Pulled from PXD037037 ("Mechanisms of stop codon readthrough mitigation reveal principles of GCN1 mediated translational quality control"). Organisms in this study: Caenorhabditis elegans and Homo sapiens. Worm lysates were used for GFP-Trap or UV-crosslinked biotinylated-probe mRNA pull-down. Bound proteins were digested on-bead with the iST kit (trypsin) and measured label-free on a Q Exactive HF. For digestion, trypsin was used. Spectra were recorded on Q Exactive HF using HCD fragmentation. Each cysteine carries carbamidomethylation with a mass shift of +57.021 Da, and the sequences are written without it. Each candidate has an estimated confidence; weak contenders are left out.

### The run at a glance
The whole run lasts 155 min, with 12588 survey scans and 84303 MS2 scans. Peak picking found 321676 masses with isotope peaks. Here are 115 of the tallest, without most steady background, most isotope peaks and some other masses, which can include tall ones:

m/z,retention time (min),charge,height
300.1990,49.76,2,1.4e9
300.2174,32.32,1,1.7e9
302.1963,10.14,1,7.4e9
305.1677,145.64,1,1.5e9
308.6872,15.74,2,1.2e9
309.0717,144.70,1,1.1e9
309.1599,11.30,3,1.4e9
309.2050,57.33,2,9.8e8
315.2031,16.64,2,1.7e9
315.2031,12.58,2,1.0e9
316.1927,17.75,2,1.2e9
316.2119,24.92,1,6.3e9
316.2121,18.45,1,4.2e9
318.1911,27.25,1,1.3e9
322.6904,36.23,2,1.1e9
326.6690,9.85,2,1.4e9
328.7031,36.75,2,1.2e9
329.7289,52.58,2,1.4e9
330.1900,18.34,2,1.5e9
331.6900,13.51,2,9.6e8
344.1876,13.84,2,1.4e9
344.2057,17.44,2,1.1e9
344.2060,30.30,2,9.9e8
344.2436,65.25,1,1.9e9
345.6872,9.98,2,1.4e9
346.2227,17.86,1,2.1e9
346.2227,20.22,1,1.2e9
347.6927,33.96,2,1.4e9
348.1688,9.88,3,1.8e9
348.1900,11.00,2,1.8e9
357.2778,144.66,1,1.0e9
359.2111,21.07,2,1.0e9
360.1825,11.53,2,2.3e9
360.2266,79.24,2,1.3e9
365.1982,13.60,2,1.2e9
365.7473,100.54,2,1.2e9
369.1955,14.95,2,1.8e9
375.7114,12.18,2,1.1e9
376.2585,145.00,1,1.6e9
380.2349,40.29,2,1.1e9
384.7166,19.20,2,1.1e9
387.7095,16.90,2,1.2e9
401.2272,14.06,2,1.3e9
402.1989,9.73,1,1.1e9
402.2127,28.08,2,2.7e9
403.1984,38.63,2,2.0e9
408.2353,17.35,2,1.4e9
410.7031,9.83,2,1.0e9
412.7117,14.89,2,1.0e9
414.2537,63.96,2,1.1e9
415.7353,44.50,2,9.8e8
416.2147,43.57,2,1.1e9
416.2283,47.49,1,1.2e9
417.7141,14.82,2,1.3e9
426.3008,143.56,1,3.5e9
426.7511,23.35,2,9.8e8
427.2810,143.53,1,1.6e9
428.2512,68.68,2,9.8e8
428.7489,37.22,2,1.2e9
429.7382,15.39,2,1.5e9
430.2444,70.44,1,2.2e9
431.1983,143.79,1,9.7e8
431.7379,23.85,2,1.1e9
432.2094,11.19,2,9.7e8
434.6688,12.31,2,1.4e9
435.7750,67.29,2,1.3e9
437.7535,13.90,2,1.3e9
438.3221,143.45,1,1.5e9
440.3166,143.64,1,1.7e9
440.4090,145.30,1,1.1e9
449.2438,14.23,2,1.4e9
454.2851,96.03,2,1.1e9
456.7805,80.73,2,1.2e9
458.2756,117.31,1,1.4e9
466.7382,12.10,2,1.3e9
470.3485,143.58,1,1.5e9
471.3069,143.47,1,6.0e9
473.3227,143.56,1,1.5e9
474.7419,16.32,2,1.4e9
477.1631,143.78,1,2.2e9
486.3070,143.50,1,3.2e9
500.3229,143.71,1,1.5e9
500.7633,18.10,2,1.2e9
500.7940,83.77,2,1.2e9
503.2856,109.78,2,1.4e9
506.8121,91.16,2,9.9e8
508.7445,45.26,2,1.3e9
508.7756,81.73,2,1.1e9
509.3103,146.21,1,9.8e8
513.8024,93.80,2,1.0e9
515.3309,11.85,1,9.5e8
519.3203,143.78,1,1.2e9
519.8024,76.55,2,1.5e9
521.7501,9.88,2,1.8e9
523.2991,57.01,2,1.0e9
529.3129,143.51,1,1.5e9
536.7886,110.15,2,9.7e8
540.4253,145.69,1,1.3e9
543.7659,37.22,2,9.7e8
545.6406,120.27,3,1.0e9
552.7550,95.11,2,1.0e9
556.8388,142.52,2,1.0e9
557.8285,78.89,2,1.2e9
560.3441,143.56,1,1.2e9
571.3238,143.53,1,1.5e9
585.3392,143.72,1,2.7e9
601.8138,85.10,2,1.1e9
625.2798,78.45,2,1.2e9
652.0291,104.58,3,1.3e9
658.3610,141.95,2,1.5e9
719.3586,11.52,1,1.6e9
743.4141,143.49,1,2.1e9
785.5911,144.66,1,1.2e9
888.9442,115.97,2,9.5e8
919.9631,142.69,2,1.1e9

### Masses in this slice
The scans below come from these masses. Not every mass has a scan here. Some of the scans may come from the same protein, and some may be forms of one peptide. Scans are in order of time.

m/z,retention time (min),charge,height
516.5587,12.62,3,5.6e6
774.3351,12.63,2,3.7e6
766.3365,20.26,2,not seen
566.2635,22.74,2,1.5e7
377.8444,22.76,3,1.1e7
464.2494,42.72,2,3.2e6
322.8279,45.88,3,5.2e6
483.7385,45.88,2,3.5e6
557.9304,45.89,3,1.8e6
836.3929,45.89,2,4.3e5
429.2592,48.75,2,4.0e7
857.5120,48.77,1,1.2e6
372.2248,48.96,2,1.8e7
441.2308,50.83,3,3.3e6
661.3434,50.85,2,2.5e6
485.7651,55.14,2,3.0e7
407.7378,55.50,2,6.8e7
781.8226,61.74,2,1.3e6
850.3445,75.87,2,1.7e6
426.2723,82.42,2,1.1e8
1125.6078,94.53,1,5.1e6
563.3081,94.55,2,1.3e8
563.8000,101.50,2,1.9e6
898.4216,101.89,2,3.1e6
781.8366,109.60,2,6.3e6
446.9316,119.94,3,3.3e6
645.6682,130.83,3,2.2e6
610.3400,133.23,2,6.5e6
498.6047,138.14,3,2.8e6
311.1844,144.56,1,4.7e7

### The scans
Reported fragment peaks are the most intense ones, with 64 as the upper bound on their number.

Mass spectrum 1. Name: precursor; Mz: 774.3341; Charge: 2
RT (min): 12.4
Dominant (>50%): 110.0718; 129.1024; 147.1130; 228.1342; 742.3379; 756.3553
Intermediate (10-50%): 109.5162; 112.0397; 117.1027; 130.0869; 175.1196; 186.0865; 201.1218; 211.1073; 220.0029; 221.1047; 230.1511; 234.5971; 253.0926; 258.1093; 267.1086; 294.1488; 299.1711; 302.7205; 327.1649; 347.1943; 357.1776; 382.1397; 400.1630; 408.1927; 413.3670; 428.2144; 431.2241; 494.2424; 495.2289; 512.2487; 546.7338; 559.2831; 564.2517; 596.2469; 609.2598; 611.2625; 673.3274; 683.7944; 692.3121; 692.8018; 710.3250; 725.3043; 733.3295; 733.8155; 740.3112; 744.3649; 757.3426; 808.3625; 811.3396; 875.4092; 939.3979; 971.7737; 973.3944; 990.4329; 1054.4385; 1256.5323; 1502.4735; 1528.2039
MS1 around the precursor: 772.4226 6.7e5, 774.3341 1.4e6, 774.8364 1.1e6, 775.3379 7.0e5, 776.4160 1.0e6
Possible peptides:
#1 VQEHDMANQSNM[+15.9949]K, firm, 99%
Source protein: T20D4.11-like domain-containing protein (CELE_ZK105.1, Q965Z4)
Peak assignments: 110.0718 -> imm. H | 129.1024 -> y1-H2O | 130.0869 -> y1-NH3 | 147.1130 -> y1 | 211.1073 -> b2-NH3 | 228.1342 -> b2 | 230.1511 -> y2-CH4SO | 294.1488 -> y2 | 357.1776 -> b3 | 408.1927 -> y3 | 431.2241 -> y4-CH4SO | 494.2424 -> b4 | 495.2289 -> y4 | 559.2831 -> y5-CH4SO | 564.2517 -> y10-CH4SO++ | 596.2469 -> y10++ | 609.2598 -> b5 | 673.3274 -> y6-CH4SO | 740.3112 -> b6 | 742.3379 -> p-CH4SO++ | 744.3649 -> y7-CH4SO | 808.3625 -> y7 | 811.3396 -> b7 | 875.4092 -> y8-CH4SO | 939.3979 -> y8 | 990.4329 -> y9-CH4SO | 1054.4385 -> y9 | 1256.5323 -> y11-CH4SO

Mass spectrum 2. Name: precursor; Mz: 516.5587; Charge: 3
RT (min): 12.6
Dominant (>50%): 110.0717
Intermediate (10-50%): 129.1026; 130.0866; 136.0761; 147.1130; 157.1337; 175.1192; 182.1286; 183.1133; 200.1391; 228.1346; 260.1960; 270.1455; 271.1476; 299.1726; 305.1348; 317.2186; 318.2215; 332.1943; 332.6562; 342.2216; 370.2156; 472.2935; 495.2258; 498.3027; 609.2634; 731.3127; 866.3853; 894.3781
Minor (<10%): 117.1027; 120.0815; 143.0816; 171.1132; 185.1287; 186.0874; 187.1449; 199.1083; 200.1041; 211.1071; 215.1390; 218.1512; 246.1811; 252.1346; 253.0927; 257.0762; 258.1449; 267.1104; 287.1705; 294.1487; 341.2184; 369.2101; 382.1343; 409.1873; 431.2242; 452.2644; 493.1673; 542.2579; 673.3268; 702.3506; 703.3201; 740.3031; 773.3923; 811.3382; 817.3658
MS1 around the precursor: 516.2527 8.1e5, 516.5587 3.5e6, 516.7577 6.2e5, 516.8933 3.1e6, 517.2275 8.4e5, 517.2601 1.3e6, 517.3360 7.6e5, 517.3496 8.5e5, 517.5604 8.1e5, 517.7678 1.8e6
The same neutral mass as scan 1, in a different charge state and at about the same time. The peaks in common include that scan's b2, b5, b6, b7, y1, y2 and y4.
Possible peptides:
#1 VQEHDMANQSNM[+15.9949]K, firm, 99%
Source protein: T20D4.11-like domain-containing protein (CELE_ZK105.1, Q965Z4)
Peak assignments: 110.0717 -> imm. H | 129.1026 -> y1-H2O | 130.0866 -> y1-NH3 | 147.1130 -> y1 | 200.1391 -> a2 | 211.1071 -> b2-NH3 | 228.1346 -> b2 | 294.1487 -> y2 | 305.1348 -> b5++ | 382.1343 -> int(EHD) | 431.2242 -> y4-CH4SO | 495.2258 -> y4 | 609.2634 -> b5 | 673.3268 -> y6-CH4SO | 740.3031 -> b6 | 811.3382 -> b7

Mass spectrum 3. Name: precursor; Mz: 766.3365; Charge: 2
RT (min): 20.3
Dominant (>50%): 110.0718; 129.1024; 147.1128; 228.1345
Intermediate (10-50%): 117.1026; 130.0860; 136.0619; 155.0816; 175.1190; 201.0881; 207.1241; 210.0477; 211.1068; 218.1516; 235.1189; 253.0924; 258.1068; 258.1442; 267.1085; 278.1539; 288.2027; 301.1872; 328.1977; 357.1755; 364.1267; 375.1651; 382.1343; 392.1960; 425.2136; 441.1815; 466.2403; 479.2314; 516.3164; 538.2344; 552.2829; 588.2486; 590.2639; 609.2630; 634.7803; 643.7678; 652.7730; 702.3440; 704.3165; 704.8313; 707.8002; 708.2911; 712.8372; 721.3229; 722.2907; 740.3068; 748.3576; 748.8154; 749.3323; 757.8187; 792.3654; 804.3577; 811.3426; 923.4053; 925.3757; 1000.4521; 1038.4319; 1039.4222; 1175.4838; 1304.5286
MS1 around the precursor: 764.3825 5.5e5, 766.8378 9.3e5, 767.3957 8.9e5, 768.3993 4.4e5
Against scan 1, the neutral mass is about 16.00 Da lighter. Shared peaks include that scan's b2, b3, b5, b6, b7 and y1. Moved by the same mass: scan 1's y2 to 278.1539, y3 to 392.1960, y4 to 479.2314, y7 to 792.3654, y8 to 923.4053.
Possible peptides:
#1 VQEHDMANQSNMK, firm, 99%
Source protein: T20D4.11-like domain-containing protein (CELE_ZK105.1, Q965Z4)
Peak assignments: 110.0718 -> imm. H | 129.1024 -> y1-H2O | 130.0860 -> y1-NH3 | 147.1128 -> y1 | 211.1068 -> b2-NH3 | 228.1345 -> b2 | 253.0924 -> int(HD) | 258.1068 -> int(QE) | 267.1085 -> int(EH) | 278.1539 -> y2 | 357.1755 -> b3 | 364.1267 -> int(EHD-H2O) | 375.1651 -> y3-NH3 | 382.1343 -> int(EHD) | 392.1960 -> y3 | 479.2314 -> y4 | 588.2486 -> y10++ | 590.2639 -> y5-NH3 | 609.2630 -> b5 | 643.7678 -> y11-H2O++ | 652.7730 -> y11++ | 704.3165 -> y6-NH3 | 707.8002 -> y12-H2O++ | 708.2911 -> y12-NH3++ | 721.3229 -> y6 | 722.2907 -> b6-H2O | 740.3068 -> b6 | 757.8187 -> p-NH3++ | 792.3654 -> y7 | 811.3426 -> b7 | 923.4053 -> y8 | 925.3757 -> b8 | 1038.4319 -> y9 | 1175.4838 -> y10 | 1304.5286 -> y11

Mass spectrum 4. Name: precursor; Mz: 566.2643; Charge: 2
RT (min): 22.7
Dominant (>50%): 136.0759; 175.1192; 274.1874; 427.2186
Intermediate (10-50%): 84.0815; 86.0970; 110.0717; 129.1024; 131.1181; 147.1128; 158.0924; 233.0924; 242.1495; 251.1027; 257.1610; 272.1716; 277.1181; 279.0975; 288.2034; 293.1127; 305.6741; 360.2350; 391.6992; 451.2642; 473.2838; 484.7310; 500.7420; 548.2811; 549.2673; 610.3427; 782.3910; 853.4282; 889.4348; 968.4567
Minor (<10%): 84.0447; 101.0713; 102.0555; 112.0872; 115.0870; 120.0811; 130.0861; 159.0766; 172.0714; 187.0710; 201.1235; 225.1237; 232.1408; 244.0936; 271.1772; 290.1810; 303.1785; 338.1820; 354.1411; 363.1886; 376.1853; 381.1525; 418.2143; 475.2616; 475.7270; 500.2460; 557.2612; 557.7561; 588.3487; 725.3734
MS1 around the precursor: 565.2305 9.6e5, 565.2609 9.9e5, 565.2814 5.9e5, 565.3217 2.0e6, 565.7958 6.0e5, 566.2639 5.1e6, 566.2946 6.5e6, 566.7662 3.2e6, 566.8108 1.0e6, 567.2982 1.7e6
Possible peptides:
#1 YDAGDHGLQR, firm, 99%
Source protein: Ubiquitin carboxyl-terminal hydrolase 7 (math-33, Q7JKC3)
Peak assignments: 84.0447 -> imm. Q-NH3 | 86.0970 -> imm. L/I | 101.0713 -> imm. Q | 110.0717 -> imm. H | 112.0872 -> imm. R-NH3 | 136.0759 -> imm. Y | 158.0924 -> y1-NH3 | 159.0766 -> int(DA-CO) | 175.1192 -> y1 | 187.0710 -> int(DA) | 242.1495 -> int(LQ) | 244.0936 -> int(DAG) | 251.1027 -> a2 | 279.0975 -> b2 | 303.1785 -> y2 | 305.6741 -> y5++ | 363.1886 -> y6++ | 381.1525 -> int(AGDH) | 391.6992 -> y7++ | 418.2143 -> y8-H2O++ | 427.2186 -> y8++ | 473.2838 -> y4 | 475.7270 -> y9-H2O++ | 484.7310 -> y9++ | 557.2612 -> p-H2O++ | 610.3427 -> y5 | 725.3734 -> y6 | 782.3910 -> y7 | 853.4282 -> y8 | 968.4567 -> y9

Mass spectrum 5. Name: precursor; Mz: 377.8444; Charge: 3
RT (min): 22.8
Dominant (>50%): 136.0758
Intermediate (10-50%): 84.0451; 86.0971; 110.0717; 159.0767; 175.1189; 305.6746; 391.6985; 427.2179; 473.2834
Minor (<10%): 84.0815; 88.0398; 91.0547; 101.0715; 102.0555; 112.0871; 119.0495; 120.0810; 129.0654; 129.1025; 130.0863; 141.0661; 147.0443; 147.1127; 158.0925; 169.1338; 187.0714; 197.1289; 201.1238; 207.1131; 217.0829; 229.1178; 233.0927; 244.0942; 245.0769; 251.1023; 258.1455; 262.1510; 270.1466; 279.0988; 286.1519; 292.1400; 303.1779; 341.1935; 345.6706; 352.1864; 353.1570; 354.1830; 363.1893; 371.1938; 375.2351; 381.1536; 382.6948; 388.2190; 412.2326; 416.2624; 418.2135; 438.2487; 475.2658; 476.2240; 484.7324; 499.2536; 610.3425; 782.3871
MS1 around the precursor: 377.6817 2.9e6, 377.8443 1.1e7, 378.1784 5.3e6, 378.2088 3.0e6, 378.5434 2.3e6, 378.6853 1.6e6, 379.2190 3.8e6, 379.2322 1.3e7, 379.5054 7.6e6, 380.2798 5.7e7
Same neutral mass as scan 4, in a different charge state and at about the same time. Recurring here: that scan's y4, y5, y5++, y6++, y7, y7++, y8++ and y9++.
Possible peptides:
#1 YDAGDHGLQR, firm, 99%
Source protein: Ubiquitin carboxyl-terminal hydrolase 7 (math-33, Q7JKC3)
Peak assignments: 84.0451 -> imm. Q-NH3 | 86.0971 -> imm. L/I | 88.0398 -> imm. D | 101.0715 -> imm. Q | 110.0717 -> imm. H | 112.0871 -> imm. R-NH3 | 129.0654 -> int(AG) | 136.0758 -> imm. Y | 158.0925 -> y1-NH3 | 159.0767 -> int(DA-CO) | 175.1189 -> y1 | 187.0714 -> int(DA) | 244.0942 -> int(DAG) | 251.1023 -> a2 | 279.0988 -> b2 | 286.1519 -> y2-NH3 | 303.1779 -> y2 | 305.6746 -> y5++ | 354.1830 -> y6-H2O++ | 363.1893 -> y6++ | 381.1536 -> int(AGDH) | 382.6948 -> y7-H2O++ | 391.6985 -> y7++ | 416.2624 -> y3 | 418.2135 -> y8-H2O++ | 427.2179 -> y8++ | 473.2834 -> y4 | 484.7324 -> y9++ | 610.3425 -> y5 | 782.3871 -> y7

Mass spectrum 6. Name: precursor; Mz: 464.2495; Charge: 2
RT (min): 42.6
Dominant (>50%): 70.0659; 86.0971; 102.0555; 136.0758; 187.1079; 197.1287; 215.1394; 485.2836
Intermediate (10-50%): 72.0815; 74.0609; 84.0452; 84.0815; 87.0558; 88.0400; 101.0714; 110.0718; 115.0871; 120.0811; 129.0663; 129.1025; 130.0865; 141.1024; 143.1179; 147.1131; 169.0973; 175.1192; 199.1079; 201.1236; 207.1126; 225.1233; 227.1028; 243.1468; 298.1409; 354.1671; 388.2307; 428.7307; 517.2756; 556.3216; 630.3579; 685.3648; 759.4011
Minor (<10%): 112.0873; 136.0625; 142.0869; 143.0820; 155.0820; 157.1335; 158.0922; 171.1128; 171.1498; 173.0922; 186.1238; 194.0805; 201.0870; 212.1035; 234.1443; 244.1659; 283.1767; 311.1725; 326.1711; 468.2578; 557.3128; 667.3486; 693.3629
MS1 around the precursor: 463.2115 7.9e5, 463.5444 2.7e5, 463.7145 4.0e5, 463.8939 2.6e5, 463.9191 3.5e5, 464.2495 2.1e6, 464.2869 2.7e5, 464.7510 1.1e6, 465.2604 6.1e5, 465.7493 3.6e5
Possible peptides:
#1 APEIEVNR, good, 95%
Source protein: Ubiquitin carboxyl-terminal hydrolase 36 (CELE_T22F3.2, H2L010)
Peak assignments: 70.0659 -> imm. P | 72.0815 -> imm. V | 84.0452 -> imm. E-H2O | 86.0971 -> imm. L/I | 87.0558 -> imm. N | 102.0555 -> imm. E | 112.0873 -> imm. R-NH3 | 141.1024 -> a2 | 158.0922 -> y1-NH3 | 169.0973 -> b2 | 175.1192 -> y1 | 298.1409 -> b3 | 388.2307 -> y3 | 428.7307 -> y7++ | 517.2756 -> y4 | 630.3579 -> y5 | 759.4011 -> y6

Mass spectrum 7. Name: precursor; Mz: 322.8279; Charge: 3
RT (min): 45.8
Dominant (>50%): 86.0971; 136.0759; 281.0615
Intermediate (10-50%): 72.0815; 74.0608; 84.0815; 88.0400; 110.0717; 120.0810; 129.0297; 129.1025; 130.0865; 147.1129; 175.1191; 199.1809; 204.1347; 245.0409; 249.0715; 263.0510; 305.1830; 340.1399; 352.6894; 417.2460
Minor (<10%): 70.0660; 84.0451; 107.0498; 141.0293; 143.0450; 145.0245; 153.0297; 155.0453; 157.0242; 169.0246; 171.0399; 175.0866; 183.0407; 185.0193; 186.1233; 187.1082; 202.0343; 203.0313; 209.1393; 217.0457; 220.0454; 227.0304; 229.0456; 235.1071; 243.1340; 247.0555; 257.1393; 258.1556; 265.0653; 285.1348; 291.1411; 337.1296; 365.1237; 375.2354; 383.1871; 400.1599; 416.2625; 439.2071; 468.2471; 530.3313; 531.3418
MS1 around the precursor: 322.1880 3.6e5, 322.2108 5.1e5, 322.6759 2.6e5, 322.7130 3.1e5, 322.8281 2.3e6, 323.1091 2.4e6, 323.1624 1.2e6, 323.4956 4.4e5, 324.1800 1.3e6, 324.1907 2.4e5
Possible peptides:
#1 DFHVYTGK, firm, 99%
Source protein: ACid Phosphatase family (acp-5, Q19390)
Peak assignments: 72.0815 -> imm. V | 74.0608 -> y1++ | 84.0815 -> imm. K-NH3 | 88.0400 -> a1 | 110.0717 -> imm. H | 120.0810 -> imm. F | 129.1025 -> y1-H2O | 130.0865 -> y1-NH3 | 136.0759 -> imm. Y | 147.1129 -> y1 | 186.1233 -> y2-H2O | 187.1082 -> y2-NH3 | 204.1347 -> y2 | 235.1071 -> a2 | 305.1830 -> y3 | 352.6894 -> y6++ | 400.1599 -> b3 | 468.2471 -> y4

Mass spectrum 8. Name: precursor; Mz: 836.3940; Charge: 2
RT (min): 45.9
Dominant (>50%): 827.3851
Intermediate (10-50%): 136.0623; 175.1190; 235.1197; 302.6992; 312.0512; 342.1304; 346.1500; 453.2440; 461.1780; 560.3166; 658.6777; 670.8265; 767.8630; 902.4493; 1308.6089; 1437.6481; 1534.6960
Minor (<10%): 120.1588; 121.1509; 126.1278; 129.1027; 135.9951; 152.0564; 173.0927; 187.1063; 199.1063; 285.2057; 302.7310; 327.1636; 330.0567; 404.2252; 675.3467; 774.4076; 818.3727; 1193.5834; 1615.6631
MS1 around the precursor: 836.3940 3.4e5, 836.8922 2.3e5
Possible peptides:
#1 HPEDYQQVDGVTAGR, firm, 99%
Source protein: Ral GTPase-activating protein subunit alpha/beta N-terminal domain-containing protein (hgap-2, A0A1I6CM66)
Peak assignments: 173.0927 -> int(TA) | 175.1190 -> y1 | 235.1197 -> b2 | 342.1304 -> int(PED) | 346.1500 -> b3-H2O | 404.2252 -> y4 | 461.1780 -> b4-H2O | 560.3166 -> y6 | 675.3467 -> y7 | 767.8630 -> y14++ | 774.4076 -> y8 | 827.3851 -> p-H2O++ | 1193.5834 -> y11 | 1308.6089 -> y12 | 1437.6481 -> y13 | 1534.6960 -> y14

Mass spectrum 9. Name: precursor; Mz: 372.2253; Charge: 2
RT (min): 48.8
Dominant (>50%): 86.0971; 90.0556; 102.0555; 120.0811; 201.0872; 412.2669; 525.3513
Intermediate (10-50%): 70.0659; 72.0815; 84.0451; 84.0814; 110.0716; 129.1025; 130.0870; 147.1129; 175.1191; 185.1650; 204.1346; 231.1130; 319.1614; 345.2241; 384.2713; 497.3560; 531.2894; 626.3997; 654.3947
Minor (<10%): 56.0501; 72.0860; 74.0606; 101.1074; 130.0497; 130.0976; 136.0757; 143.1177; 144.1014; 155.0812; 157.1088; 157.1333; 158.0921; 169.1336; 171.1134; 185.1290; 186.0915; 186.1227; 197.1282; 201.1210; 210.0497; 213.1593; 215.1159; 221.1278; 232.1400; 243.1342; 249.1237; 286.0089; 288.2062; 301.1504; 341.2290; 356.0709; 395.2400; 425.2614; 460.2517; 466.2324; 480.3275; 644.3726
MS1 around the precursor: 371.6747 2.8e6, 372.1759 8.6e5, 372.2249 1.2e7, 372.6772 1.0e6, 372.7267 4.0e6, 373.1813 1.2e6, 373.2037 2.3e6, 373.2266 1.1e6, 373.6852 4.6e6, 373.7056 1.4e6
Possible peptides:
#1 RLAALEA, tentative, 40%
#2 RIAALEA, speculative, 20%
#3 VLADLGR, speculative, 20%
#4 anything else, speculative, 20%
Source protein: Probable ATP synthase subunit g 1, mitochondrial (asg-1, P90921) (or a close relative), if the peptide is right
Peak assignments for the leading candidate: 84.0451 -> imm. E-H2O | 86.0971 -> imm. L/I | 90.0556 -> y1 | 102.0555 -> imm. E | 201.0872 -> y2-H2O | 341.2290 -> b3 | 384.2713 -> a4 | 395.2400 -> b4-NH3 | 412.2669 -> b4 | 497.3560 -> a5 | 525.3513 -> b5 | 626.3997 -> a6 | 654.3947 -> b6

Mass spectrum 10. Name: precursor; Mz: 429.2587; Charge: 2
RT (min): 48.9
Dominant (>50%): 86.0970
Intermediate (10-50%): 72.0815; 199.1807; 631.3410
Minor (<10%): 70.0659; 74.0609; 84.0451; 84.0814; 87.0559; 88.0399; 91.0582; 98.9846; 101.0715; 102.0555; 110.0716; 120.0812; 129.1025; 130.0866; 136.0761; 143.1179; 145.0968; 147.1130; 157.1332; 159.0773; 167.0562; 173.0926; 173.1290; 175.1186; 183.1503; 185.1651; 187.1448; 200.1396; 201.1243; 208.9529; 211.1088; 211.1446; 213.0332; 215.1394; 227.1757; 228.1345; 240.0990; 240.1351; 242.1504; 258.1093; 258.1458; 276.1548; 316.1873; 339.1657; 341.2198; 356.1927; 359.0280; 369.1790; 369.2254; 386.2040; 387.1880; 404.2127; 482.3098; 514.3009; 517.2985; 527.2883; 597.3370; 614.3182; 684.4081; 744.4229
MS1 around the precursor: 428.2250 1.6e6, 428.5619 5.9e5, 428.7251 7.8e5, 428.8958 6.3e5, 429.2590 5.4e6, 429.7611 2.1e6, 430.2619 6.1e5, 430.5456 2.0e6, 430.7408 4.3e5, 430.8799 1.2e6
Possible peptides:
#1 LINIQEK, good, 95%
Source protein: T20D4.11-like domain-containing protein (CELE_ZK105.1, Q965Z4)
Peak assignments: 84.0451 -> imm. E-H2O | 84.0814 -> imm. K-NH3 | 86.0970 -> imm. L/I | 87.0559 -> imm. N | 101.0715 -> imm. Q | 102.0555 -> imm. E | 129.1025 -> y1-H2O | 130.0866 -> y1-NH3 | 147.1130 -> y1 | 199.1807 -> a2 | 200.1396 -> int(IN-CO) | 227.1757 -> b2 | 228.1345 -> int(IN) | 240.0990 -> int(QE-H2O) | 242.1504 -> int(IQ) | 258.1093 -> int(QE) | 258.1458 -> y2-H2O | 276.1548 -> y2 | 341.2198 -> b3 | 356.1927 -> int(NIQ) | 386.2040 -> y3-H2O | 387.1880 -> y3-NH3 | 404.2127 -> y3 | 517.2985 -> y4 | 614.3182 -> y5-NH3 | 631.3410 -> y5 | 744.4229 -> y6

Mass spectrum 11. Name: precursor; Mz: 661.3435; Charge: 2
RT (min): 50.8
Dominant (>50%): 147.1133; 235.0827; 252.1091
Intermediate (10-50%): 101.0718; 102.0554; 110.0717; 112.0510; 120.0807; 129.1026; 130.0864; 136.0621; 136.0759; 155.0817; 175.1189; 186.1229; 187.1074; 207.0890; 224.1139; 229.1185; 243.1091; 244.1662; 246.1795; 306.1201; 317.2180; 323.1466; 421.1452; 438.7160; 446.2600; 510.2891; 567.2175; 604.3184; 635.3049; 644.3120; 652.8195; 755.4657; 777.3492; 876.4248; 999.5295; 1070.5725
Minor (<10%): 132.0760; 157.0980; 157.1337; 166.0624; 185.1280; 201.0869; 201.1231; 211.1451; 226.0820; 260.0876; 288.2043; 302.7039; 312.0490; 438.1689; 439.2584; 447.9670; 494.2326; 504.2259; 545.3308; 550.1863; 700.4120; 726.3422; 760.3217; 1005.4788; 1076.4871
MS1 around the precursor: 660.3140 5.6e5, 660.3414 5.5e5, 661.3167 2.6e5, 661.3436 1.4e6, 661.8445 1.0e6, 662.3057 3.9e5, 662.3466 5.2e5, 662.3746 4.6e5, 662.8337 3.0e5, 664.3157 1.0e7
Possible peptides:
#1 NHADEPIVEAVK, firm, 99%
Source protein: ACid Phosphatase family (acp-5, Q19390)
Peak assignments: 102.0554 -> imm. E | 110.0717 -> imm. H | 129.1026 -> y1-H2O | 130.0864 -> y1-NH3 | 147.1133 -> y1 | 201.0869 -> int(EA) | 201.1231 -> int(VE-CO) | 211.1451 -> int(PI) | 224.1139 -> a2 | 229.1185 -> int(VE) | 235.0827 -> b2-NH3 | 246.1795 -> y2 | 252.1091 -> b2 | 306.1201 -> b3-NH3 | 317.2180 -> y3 | 323.1466 -> b3 | 421.1452 -> b4-NH3 | 438.1689 -> b4 | 438.7160 -> b8++ | 439.2584 -> int(EPIV) | 446.2600 -> y4 | 494.2326 -> b9-H2O++ | 510.2891 -> int(PIVEA) | 545.3308 -> y5 | 550.1863 -> b5-NH3 | 567.2175 -> b5 | 604.3184 -> y11++ | 652.8195 -> p-NH3++ | 755.4657 -> y7 | 760.3217 -> b7-NH3 | 777.3492 -> b7 | 876.4248 -> b8 | 999.5295 -> y9 | 1005.4788 -> b9 | 1070.5725 -> y10 | 1076.4871 -> b10

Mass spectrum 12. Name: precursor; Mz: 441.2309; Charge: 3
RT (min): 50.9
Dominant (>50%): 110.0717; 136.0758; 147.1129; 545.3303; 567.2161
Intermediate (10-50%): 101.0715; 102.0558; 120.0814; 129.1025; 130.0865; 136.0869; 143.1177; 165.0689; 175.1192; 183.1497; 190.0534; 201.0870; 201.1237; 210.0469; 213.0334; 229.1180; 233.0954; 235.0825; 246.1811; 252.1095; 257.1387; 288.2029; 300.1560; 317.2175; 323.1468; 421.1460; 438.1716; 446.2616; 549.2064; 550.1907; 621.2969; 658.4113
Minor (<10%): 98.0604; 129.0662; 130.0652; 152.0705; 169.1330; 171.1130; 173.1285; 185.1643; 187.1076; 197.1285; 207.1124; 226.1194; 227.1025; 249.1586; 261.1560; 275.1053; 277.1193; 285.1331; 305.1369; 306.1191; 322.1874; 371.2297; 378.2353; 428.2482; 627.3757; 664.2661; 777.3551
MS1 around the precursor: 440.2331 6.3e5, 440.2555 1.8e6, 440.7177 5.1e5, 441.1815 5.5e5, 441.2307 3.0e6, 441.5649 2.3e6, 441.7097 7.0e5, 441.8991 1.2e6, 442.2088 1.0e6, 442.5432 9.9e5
The same neutral mass as scan 11, in a different charge state and at about the same time. The peaks in common include scan 11's b4, b5, b7, y1, y2, y3, y4 and y5.
Possible peptides:
#1 NHADEPIVEAVK, firm, 99%
Source protein: ACid Phosphatase family (acp-5, Q19390)
Peak assignments: 102.0558 -> imm. E | 110.0717 -> imm. H | 129.1025 -> y1-H2O | 130.0865 -> y1-NH3 | 143.1177 -> int(AV-CO) | 147.1129 -> y1 | 171.1130 -> int(AV) | 201.0870 -> int(EA) | 201.1237 -> int(VE-CO) | 227.1025 -> int(EP) | 229.1180 -> int(VE) | 235.0825 -> b2-NH3 | 246.1811 -> y2 | 252.1095 -> b2 | 275.1053 -> b5-H2O++ | 300.1560 -> int(VEA) | 305.1369 -> b3-H2O | 306.1191 -> b3-NH3 | 317.2175 -> y3 | 323.1468 -> b3 | 378.2353 -> y7++ | 421.1460 -> b4-NH3 | 428.2482 -> y4-H2O | 438.1716 -> b4 | 446.2616 -> y4 | 545.3303 -> y5 | 549.2064 -> b5-H2O | 550.1907 -> b5-NH3 | 567.2161 -> b5 | 658.4113 -> y6 | 664.2661 -> b6 | 777.3551 -> b7

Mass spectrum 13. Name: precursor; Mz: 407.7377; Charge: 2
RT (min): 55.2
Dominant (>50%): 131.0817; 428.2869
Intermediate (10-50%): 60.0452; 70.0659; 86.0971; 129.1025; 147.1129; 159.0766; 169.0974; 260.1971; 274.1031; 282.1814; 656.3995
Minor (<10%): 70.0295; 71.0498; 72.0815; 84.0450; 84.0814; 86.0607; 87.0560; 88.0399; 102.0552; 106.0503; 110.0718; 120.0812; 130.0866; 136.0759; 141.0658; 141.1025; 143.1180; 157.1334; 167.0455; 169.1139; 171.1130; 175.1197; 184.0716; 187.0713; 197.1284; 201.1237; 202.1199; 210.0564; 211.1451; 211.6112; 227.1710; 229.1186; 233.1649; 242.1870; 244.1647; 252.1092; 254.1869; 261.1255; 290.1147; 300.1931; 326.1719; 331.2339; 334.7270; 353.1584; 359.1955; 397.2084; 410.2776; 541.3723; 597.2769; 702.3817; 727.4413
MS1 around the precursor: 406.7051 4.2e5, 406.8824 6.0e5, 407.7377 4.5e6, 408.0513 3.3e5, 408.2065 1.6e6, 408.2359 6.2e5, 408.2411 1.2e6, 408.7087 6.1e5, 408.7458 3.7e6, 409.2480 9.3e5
Possible peptides:
#1 SADIPAIK, firm, 99%
Source protein: Probable ATP synthase subunit g 1, mitochondrial (asg-1, P90921)
Peak assignments: 60.0452 -> a1 | 70.0659 -> imm. P | 84.0814 -> imm. K-NH3 | 86.0971 -> imm. L/I | 88.0399 -> imm. D | 129.1025 -> y1-H2O | 130.0866 -> y1-NH3 | 131.0817 -> a2 | 141.0658 -> b2-H2O | 141.1025 -> int(PA-CO) | 147.1129 -> y1 | 159.0766 -> b2 | 169.0974 -> int(PA) | 187.0713 -> int(AD) | 201.1237 -> int(DI-CO) | 211.1451 -> int(IP) | 229.1186 -> int(DI) | 242.1870 -> y2-H2O | 260.1971 -> y2 | 274.1031 -> b3 | 282.1814 -> int(IPA) | 326.1719 -> int(DIP) | 331.2339 -> y3 | 397.2084 -> int(ADIP) | 410.2776 -> y4-H2O | 428.2869 -> y4 | 541.3723 -> y5 | 656.3995 -> y6 | 727.4413 -> y7

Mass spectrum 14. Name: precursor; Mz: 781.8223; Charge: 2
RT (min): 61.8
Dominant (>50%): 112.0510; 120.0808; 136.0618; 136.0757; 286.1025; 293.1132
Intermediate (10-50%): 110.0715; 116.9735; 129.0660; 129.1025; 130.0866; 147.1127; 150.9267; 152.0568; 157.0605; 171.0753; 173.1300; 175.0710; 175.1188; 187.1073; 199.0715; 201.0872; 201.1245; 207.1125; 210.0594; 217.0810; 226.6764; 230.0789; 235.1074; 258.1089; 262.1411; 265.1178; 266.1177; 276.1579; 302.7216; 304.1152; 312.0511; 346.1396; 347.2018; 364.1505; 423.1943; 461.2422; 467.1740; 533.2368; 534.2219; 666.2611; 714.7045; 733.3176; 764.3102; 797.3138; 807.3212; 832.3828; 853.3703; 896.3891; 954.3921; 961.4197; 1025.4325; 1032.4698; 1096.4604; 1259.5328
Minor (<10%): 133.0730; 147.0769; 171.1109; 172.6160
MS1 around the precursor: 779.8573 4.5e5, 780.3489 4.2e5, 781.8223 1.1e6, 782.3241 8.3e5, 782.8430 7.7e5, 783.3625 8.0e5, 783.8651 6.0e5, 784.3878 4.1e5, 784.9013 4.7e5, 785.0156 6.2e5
Possible peptides:
#1 SSEYAEVMDQM[+15.9949]EK, firm, 98%
Source protein: ACid Phosphatase family (acp-5, Q19390)
Peak assignments: 129.1025 -> y1-H2O | 130.0866 -> y1-NH3 | 136.0757 -> imm. Y | 147.0769 -> a2 | 147.1127 -> y1 | 157.0605 -> b2-H2O | 175.0710 -> b2 | 276.1579 -> y2 | 286.1025 -> b3-H2O | 304.1152 -> b3 | 346.1396 -> int(EYA-H2O) | 364.1505 -> int(EYA) | 423.1943 -> y3 | 467.1740 -> b4 | 533.2368 -> y4-H2O | 534.2219 -> y4-NH3 | 733.3176 -> y6-CH4SO | 797.3138 -> y6 | 896.3891 -> y7 | 1025.4325 -> y8 | 1032.4698 -> y9-CH4SO | 1096.4604 -> y9 | 1259.5328 -> y10

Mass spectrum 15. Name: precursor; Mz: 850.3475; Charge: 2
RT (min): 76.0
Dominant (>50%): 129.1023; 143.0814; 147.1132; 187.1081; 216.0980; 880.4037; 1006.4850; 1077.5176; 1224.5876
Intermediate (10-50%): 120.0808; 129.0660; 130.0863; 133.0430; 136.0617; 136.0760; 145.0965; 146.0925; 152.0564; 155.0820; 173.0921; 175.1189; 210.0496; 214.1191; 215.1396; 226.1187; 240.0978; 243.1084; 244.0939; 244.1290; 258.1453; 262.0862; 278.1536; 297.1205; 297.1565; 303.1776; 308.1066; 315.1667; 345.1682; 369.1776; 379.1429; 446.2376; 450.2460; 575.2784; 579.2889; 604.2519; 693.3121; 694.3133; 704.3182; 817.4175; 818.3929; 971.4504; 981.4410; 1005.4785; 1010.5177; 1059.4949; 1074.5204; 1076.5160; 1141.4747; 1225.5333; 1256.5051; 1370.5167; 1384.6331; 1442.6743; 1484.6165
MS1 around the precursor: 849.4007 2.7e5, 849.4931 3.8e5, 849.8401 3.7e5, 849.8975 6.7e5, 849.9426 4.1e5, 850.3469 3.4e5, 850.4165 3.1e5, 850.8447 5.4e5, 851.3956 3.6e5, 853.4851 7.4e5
Possible peptides:
#1 SQNNDCTWDEFQR, firm, 99%
Source protein: ACid Phosphatase family (acp-5, Q19390)
Peak assignments: 120.0808 -> imm. F | 133.0430 -> imm. C(cam) | 175.1189 -> y1 | 216.0980 -> b2 | 303.1776 -> y2 | 450.2460 -> y3 | 579.2889 -> y4 | 694.3133 -> y5 | 981.4410 -> y7 | 1141.4747 -> y8 | 1256.5051 -> y9
Likely interfering peptide: AAATCFASTIEEGNQK, 2+, precursor 849.40. Ions: 143.0814 -> b2 | 147.1132 -> y1 | 214.1191 -> b3 | 315.1667 -> b4 | 446.2376 -> y4 | 575.2784 -> y5 | 704.3182 -> y6 | 1005.4785 -> y9 | 1076.5160 -> y10

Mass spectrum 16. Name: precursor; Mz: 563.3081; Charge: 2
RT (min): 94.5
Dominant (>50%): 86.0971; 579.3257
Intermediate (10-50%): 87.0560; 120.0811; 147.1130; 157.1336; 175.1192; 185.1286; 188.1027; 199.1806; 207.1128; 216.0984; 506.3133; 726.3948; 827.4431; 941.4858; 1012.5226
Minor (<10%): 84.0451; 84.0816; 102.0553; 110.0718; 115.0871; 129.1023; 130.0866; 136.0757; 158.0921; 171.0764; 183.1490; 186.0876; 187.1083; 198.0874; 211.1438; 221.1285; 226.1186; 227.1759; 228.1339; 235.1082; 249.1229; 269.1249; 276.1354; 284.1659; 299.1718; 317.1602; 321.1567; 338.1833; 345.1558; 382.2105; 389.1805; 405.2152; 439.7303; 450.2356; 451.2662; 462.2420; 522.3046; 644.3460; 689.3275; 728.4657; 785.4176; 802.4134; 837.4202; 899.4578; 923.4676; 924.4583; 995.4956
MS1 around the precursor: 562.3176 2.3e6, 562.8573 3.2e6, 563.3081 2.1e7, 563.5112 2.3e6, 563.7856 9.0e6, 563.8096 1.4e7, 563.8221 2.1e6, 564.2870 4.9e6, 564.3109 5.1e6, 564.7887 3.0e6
Possible peptides:
#1 LANTFGALYR, firm, 99%
Source protein: Probable ATP synthase subunit g 1, mitochondrial (asg-1, P90921)
Peak assignments: 86.0971 -> imm. L/I | 87.0560 -> imm. N | 120.0811 -> imm. F | 136.0757 -> imm. Y | 157.1336 -> a2 | 158.0921 -> y1-NH3 | 175.1192 -> y1 | 185.1286 -> b2 | 186.0876 -> int(AN) | 188.1027 -> int(NT-CO) | 198.0874 -> int(NT-H2O) | 216.0984 -> int(NT) | 221.1285 -> int(TF-CO) | 249.1229 -> int(TF) | 276.1354 -> int(FGA) | 299.1718 -> b3 | 321.1567 -> y2-NH3 | 338.1833 -> y2 | 382.2105 -> b4-H2O | 405.2152 -> y7-H2O++ | 451.2662 -> y3 | 462.2420 -> y8-H2O++ | 522.3046 -> y4 | 579.3257 -> y5 | 726.3948 -> y6 | 827.4431 -> y7 | 923.4676 -> y8-H2O | 924.4583 -> y8-NH3 | 941.4858 -> y8 | 995.4956 -> y9-NH3 | 1012.5226 -> y9

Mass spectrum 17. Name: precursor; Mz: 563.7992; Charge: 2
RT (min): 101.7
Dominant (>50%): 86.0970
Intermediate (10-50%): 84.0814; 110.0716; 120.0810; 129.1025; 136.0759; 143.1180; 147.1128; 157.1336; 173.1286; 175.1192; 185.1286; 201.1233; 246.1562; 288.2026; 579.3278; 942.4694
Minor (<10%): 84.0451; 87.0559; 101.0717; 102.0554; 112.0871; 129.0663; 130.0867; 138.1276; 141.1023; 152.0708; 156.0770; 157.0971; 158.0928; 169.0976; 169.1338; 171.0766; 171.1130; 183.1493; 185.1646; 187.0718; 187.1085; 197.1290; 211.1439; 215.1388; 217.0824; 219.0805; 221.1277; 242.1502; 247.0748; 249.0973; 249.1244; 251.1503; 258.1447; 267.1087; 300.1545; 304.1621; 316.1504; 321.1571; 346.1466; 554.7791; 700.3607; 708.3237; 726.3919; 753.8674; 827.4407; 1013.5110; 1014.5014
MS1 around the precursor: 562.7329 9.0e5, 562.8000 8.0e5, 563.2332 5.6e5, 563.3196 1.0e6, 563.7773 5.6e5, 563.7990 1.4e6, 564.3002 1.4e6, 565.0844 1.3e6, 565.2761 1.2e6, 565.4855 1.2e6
Relative to scan 16, the neutral mass is about 0.98 Da heavier. The peaks in common include that scan's b2, y1, y5, y6 and y7. Moved by the same mass: scan 16's b3 to 300.1545, y8 to 942.4694, y9 to 1013.5110.
Possible peptides:
#1 LAN[+0.9840]TFGALYR, firm, 99%
Source protein: Probable ATP synthase subunit g 1, mitochondrial (asg-1, P90921)
Peak assignments: 86.0970 -> imm. L/I | 101.0717 -> int(GA-CO) | 112.0871 -> imm. R-NH3 | 120.0810 -> imm. F | 129.0663 -> int(GA) | 136.0759 -> imm. Y | 157.1336 -> a2 | 158.0928 -> y1-NH3 | 175.1192 -> y1 | 185.1286 -> b2 | 187.0718 -> int(AN[+0.9840]) | 217.0824 -> int(N[+0.9840]T) | 221.1277 -> int(TF-CO) | 242.1502 -> int(GAL) | 249.1244 -> int(TF) | 300.1545 -> b3 | 321.1571 -> y2-NH3 | 579.3278 -> y5 | 726.3919 -> y6 | 827.4407 -> y7 | 942.4694 -> y8 | 1013.5110 -> y9

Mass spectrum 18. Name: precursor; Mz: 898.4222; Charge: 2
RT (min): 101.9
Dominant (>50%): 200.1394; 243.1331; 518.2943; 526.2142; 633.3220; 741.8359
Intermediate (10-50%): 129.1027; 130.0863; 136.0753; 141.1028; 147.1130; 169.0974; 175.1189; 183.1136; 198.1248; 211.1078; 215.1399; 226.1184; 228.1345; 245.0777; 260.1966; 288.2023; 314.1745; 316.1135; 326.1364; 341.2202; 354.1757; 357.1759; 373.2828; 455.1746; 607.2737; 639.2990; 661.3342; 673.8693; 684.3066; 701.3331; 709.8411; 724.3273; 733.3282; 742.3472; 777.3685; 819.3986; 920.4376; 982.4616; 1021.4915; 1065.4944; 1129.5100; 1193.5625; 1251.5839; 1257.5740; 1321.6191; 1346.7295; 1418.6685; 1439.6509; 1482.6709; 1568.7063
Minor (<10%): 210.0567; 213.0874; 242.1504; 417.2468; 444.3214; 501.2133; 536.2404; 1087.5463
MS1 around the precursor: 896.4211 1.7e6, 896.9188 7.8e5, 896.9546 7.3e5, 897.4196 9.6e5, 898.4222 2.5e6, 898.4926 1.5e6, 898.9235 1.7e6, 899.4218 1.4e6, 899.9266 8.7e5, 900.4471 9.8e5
Possible peptides:
#1 NLESTTETEAIAEEMK, firm, 99%
Source protein: Ral GTPase-activating protein subunit alpha/beta N-terminal domain-containing protein (hgap-2, A0A1I6CM66)
Peak assignments: 129.1027 -> y1-H2O | 130.0863 -> y1-NH3 | 147.1130 -> y1 | 200.1394 -> a2 | 211.1078 -> b2-NH3 | 228.1345 -> b2 | 357.1759 -> b3 | 536.2404 -> y4 | 607.2737 -> y5 | 920.4376 -> y8 | 1021.4915 -> y9 | 1251.5839 -> y11 | 1439.6509 -> y13 | 1568.7063 -> y14

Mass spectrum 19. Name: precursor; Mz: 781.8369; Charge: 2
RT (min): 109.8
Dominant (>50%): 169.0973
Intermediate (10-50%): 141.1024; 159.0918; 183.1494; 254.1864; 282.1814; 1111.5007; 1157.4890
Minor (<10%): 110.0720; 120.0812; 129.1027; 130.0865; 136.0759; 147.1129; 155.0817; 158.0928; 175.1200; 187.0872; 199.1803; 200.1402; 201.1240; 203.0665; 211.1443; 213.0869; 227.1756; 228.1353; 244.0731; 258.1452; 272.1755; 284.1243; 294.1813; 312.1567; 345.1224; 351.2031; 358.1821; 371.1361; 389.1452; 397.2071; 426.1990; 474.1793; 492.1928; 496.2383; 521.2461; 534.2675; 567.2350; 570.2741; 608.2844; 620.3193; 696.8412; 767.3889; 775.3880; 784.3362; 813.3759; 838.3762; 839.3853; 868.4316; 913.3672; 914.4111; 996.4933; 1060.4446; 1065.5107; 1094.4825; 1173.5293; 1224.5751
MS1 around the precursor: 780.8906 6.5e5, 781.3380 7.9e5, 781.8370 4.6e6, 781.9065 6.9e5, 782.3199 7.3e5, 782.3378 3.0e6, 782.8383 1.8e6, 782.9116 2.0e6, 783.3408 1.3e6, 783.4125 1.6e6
Possible peptides:
#1 SDWIFECQGYEK with an M+1 precursor, good, 95%
Source protein: ACid Phosphatase family (acp-5, Q19390)
Peak assignments: 120.0812 -> imm. F | 129.1027 -> y1-H2O | 130.0865 -> y1-NH3 | 136.0759 -> imm. Y | 147.1129 -> y1 | 159.0918 -> imm. W | 203.0665 -> b2 | 258.1452 -> y2-H2O | 371.1361 -> b3-H2O | 389.1452 -> b3 | 496.2383 -> y4 | 784.3362 -> y6 | 913.3672 -> y7 | 1060.4446 -> y8 | 1173.5293 -> y9

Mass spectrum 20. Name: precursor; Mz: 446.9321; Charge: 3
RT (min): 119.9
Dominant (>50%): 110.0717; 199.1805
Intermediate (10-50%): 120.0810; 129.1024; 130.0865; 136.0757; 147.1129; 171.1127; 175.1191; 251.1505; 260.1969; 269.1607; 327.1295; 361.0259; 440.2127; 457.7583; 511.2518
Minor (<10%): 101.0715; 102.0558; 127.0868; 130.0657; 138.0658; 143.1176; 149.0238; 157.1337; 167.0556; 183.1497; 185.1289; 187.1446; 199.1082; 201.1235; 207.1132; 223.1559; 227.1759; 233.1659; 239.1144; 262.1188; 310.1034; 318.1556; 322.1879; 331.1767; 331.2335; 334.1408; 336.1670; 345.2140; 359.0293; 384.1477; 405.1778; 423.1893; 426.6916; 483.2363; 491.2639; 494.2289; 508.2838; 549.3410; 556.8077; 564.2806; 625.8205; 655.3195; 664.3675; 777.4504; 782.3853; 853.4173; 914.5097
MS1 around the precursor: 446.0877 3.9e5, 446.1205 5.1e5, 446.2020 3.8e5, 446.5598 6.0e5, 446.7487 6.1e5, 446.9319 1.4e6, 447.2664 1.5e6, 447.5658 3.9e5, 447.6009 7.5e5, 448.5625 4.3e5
Possible peptides:
#1 IIPTHIDFAALK, firm, 99%
Source protein: MBL fold metallo-hydrolase (C02F5.14, Q4PJ10)
Peak assignments: 110.0717 -> imm. H | 120.0810 -> imm. F | 129.1024 -> y1-H2O | 130.0865 -> y1-NH3 | 147.1129 -> y1 | 157.1337 -> int(AL-CO) | 171.1127 -> int(PT-CO) | 185.1289 -> int(AL) | 199.1082 -> int(PT) | 199.1805 -> a2 | 223.1559 -> int(HI-CO) | 227.1759 -> b2 | 239.1144 -> int(TH) | 251.1505 -> int(HI) | 260.1969 -> y2 | 318.1556 -> int(PTH-H2O) | 331.2335 -> y3 | 334.1408 -> int(DFA) | 336.1670 -> int(PTH) | 405.1778 -> int(DFAA) | 457.7583 -> y8++ | 508.2838 -> y9++ | 549.3410 -> y5 | 556.8077 -> y10++ | 564.2806 -> int(PTHID) | 664.3675 -> y6 | 777.4504 -> y7 | 914.5097 -> y8

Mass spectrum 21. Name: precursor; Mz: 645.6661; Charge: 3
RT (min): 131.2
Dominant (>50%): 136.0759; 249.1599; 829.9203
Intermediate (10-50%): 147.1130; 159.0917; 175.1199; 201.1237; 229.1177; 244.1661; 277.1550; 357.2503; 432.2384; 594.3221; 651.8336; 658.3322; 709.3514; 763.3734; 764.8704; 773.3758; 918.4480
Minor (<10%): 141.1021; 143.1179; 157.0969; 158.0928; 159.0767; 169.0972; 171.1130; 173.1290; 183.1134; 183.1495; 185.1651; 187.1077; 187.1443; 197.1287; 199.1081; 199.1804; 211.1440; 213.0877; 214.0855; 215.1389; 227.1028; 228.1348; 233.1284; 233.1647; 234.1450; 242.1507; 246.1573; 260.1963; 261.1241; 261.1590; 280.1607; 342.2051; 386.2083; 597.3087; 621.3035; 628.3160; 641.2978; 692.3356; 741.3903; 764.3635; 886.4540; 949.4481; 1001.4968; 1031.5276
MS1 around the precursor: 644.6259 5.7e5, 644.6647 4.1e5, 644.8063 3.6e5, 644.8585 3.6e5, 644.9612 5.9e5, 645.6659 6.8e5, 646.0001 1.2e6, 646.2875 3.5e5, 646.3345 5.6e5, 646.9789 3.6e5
Possible peptides:
#1 YILQDDRLPYPEWAR, firm, 99%
Source protein: ACid Phosphatase family (acp-5, Q19390)
Peak assignments: 136.0759 -> imm. Y | 158.0928 -> y1-NH3 | 159.0917 -> imm. W | 175.1199 -> y1 | 183.1495 -> int(LP-CO) | 199.1081 -> int(PE-CO) | 211.1440 -> int(LP) | 227.1028 -> int(PE) | 233.1284 -> int(PY-CO) | 242.1507 -> int(LQ) | 246.1573 -> y2 | 249.1599 -> a2 | 261.1241 -> int(PY) | 277.1550 -> b2 | 432.2384 -> y3 | 594.3221 -> y9++ | 641.2978 -> y5-NH3 | 651.8336 -> y10++ | 658.3322 -> y5 | 709.3514 -> y11++ | 764.3635 -> y12-H2O++ | 764.8704 -> y12-NH3++ | 773.3758 -> y12++ | 829.9203 -> y13++ | 886.4540 -> y14++ | 918.4480 -> y7 | 1031.5276 -> y8

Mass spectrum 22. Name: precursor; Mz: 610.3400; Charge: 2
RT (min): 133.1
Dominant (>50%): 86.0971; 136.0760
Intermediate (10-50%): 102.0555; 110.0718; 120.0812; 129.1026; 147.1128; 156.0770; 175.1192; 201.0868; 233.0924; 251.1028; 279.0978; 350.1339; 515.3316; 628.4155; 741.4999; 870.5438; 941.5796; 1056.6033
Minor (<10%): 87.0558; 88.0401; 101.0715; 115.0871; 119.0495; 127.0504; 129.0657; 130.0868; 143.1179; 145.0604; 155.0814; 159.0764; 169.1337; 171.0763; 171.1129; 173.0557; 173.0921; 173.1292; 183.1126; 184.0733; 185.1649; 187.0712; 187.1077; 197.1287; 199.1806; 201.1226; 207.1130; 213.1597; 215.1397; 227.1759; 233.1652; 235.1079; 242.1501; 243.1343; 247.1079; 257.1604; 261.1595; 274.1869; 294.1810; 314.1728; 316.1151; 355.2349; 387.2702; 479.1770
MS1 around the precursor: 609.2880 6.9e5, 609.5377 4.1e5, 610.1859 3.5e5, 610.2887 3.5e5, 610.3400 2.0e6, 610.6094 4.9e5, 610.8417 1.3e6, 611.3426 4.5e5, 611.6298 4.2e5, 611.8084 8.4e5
Possible peptides:
#1 YDAELLQLVR, firm, 99%
Source protein: ACid Phosphatase family (acp-5, Q19390)
Peak assignments: 86.0971 -> imm. L/I | 88.0401 -> imm. D | 101.0715 -> imm. Q | 102.0555 -> imm. E | 136.0760 -> imm. Y | 159.0764 -> int(DA-CO) | 173.0921 -> int(AE-CO) | 175.1192 -> y1 | 185.1649 -> int(LV-CO) | 187.0712 -> int(DA) | 199.1806 -> int(LL-CO) | 201.0868 -> int(AE) | 213.1597 -> int(LV) | 215.1397 -> int(EL-CO) | 227.1759 -> int(LL) | 242.1501 -> int(LQ) | 243.1343 -> int(EL) | 251.1028 -> a2 | 257.1604 -> y2-NH3 | 274.1869 -> y2 | 279.0978 -> b2 | 314.1728 -> int(AEL) | 316.1151 -> int(DAE) | 350.1339 -> b3 | 355.2349 -> int(LLQ) | 387.2702 -> y3 | 479.1770 -> b4 | 515.3316 -> y4 | 628.4155 -> y5 | 741.4999 -> y6 | 870.5438 -> y7 | 941.5796 -> y8 | 1056.6033 -> y9

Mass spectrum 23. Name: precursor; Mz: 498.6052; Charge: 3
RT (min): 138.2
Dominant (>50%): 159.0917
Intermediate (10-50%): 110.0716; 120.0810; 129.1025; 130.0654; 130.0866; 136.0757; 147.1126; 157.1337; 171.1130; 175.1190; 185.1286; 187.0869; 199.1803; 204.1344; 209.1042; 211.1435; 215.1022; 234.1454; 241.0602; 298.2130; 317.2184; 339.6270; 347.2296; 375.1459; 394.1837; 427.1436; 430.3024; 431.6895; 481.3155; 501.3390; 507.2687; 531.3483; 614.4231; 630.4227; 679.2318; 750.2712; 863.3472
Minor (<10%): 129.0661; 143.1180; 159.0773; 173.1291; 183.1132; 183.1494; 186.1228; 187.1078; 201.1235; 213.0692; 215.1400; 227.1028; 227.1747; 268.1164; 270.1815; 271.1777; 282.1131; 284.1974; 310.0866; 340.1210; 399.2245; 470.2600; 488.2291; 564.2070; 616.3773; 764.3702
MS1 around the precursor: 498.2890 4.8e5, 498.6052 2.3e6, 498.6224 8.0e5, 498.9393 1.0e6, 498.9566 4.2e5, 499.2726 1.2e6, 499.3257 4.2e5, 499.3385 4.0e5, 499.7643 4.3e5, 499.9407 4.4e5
Possible peptides:
#1 QEDAHDALLAILGK, good, 90%
Source protein: Ubiquitin carboxyl-terminal hydrolase 36 (CELE_T22F3.2, H2L010)
Peak assignments: 110.0716 -> imm. H | 129.1025 -> y1-H2O | 130.0866 -> y1-NH3 | 147.1126 -> y1 | 186.1228 -> y2-H2O | 187.1078 -> y2-NH3 | 204.1344 -> y2 | 282.1131 -> b5-H2O++ | 284.1974 -> int(ILG) | 298.2130 -> int(ALL) | 317.2184 -> y3 | 339.6270 -> b6-H2O++ | 340.1210 -> b6-NH3++ | 375.1459 -> b7-H2O++ | 427.1436 -> b4-NH3 | 430.3024 -> y4 | 431.6895 -> b8-H2O++ | 488.2291 -> b9-H2O++ | 501.3390 -> y5 | 564.2070 -> b5-NH3 | 614.4231 -> y6 | 679.2318 -> b6-NH3 | 750.2712 -> b7-NH3 | 863.3472 -> b8-NH3

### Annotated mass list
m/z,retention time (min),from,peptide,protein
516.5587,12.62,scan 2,VQEHDMANQSNM[+15.9949]K,T20D4.11-like domain-containing protein (Q965Z4)
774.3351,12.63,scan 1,VQEHDMANQSNM[+15.9949]K,T20D4.11-like domain-containing protein (Q965Z4)
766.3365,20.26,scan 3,VQEHDMANQSNMK,T20D4.11-like domain-containing protein (Q965Z4)
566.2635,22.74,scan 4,YDAGDHGLQR,math-33
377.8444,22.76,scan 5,YDAGDHGLQR,math-33
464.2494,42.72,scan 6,APEIEVNR,Ubiquitin carboxyl-terminal hydrolase 36 (H2L010)
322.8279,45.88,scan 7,DFHVYTGK,acp-5
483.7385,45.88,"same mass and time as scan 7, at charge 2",DFHVYTGK,acp-5
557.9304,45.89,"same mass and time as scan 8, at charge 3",HPEDYQQVDGVTAGR,hgap-2
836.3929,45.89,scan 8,HPEDYQQVDGVTAGR,hgap-2
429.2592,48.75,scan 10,LINIQEK,T20D4.11-like domain-containing protein (Q965Z4)
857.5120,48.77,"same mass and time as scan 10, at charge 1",LINIQEK,T20D4.11-like domain-containing protein (Q965Z4)
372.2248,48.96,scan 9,RLAALEA (only a guess),"asg-1 (or a close relative), if the peptide is right"
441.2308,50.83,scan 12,NHADEPIVEAVK,acp-5
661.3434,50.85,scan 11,NHADEPIVEAVK,acp-5
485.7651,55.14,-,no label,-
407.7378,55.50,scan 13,SADIPAIK,asg-1
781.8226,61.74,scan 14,SSEYAEVMDQM[+15.9949]EK,acp-5
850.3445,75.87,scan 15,SQNNDCTWDEFQR,acp-5
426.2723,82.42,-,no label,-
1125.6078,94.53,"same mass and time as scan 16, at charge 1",LANTFGALYR,asg-1
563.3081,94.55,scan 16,LANTFGALYR,asg-1
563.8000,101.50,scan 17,LAN[+0.9840]TFGALYR,asg-1
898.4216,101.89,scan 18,NLESTTETEAIAEEMK,hgap-2
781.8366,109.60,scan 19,SDWIFECQGYEK with an M+1 precursor,acp-5
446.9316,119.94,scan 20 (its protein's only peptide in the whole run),IIPTHIDFAALK,C02F5.14 (rests on one peptide)
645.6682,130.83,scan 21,YILQDDRLPYPEWAR,acp-5
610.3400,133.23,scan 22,YDAELLQLVR,acp-5
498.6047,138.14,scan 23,QEDAHDALLAILGK,Ubiquitin carboxyl-terminal hydrolase 36 (H2L010)
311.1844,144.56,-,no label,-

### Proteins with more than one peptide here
- Scans 1, 2, 3 and 10: 2 peptides of T20D4.11-like domain-containing protein (CELE_ZK105.1, Q965Z4). These scans cover residues 48-67 of its 186 residues.
- Scans 6 and 23: 2 peptides of Ubiquitin carboxyl-terminal hydrolase 36 (CELE_T22F3.2, H2L010). These scans cover residues 34-41 and 164-177 of its 393 residues.
- Scans 7, 11, 12, 14, 15, 19, 21 and 22: 7 peptides of ACid Phosphatase family (acp-5, Q19390). These scans cover residues 88-95, 157-191, 203-217, 334-346 and 356-367 of its 416 residues.
- Scans 8 and 18: 2 peptides of Ral GTPase-activating protein subunit alpha/beta N-terminal domain-containing protein (hgap-2, A0A1I6CM66). These scans cover residues 797-811 and 1311-1326 of its 1750 residues.
- Scans 13, 16 and 17: 2 peptides of Probable ATP synthase subunit g 1, mitochondrial (asg-1, P90921). These scans cover residues 12-21 and 47-54 of its 131 residues. Scan 9 may belong here too.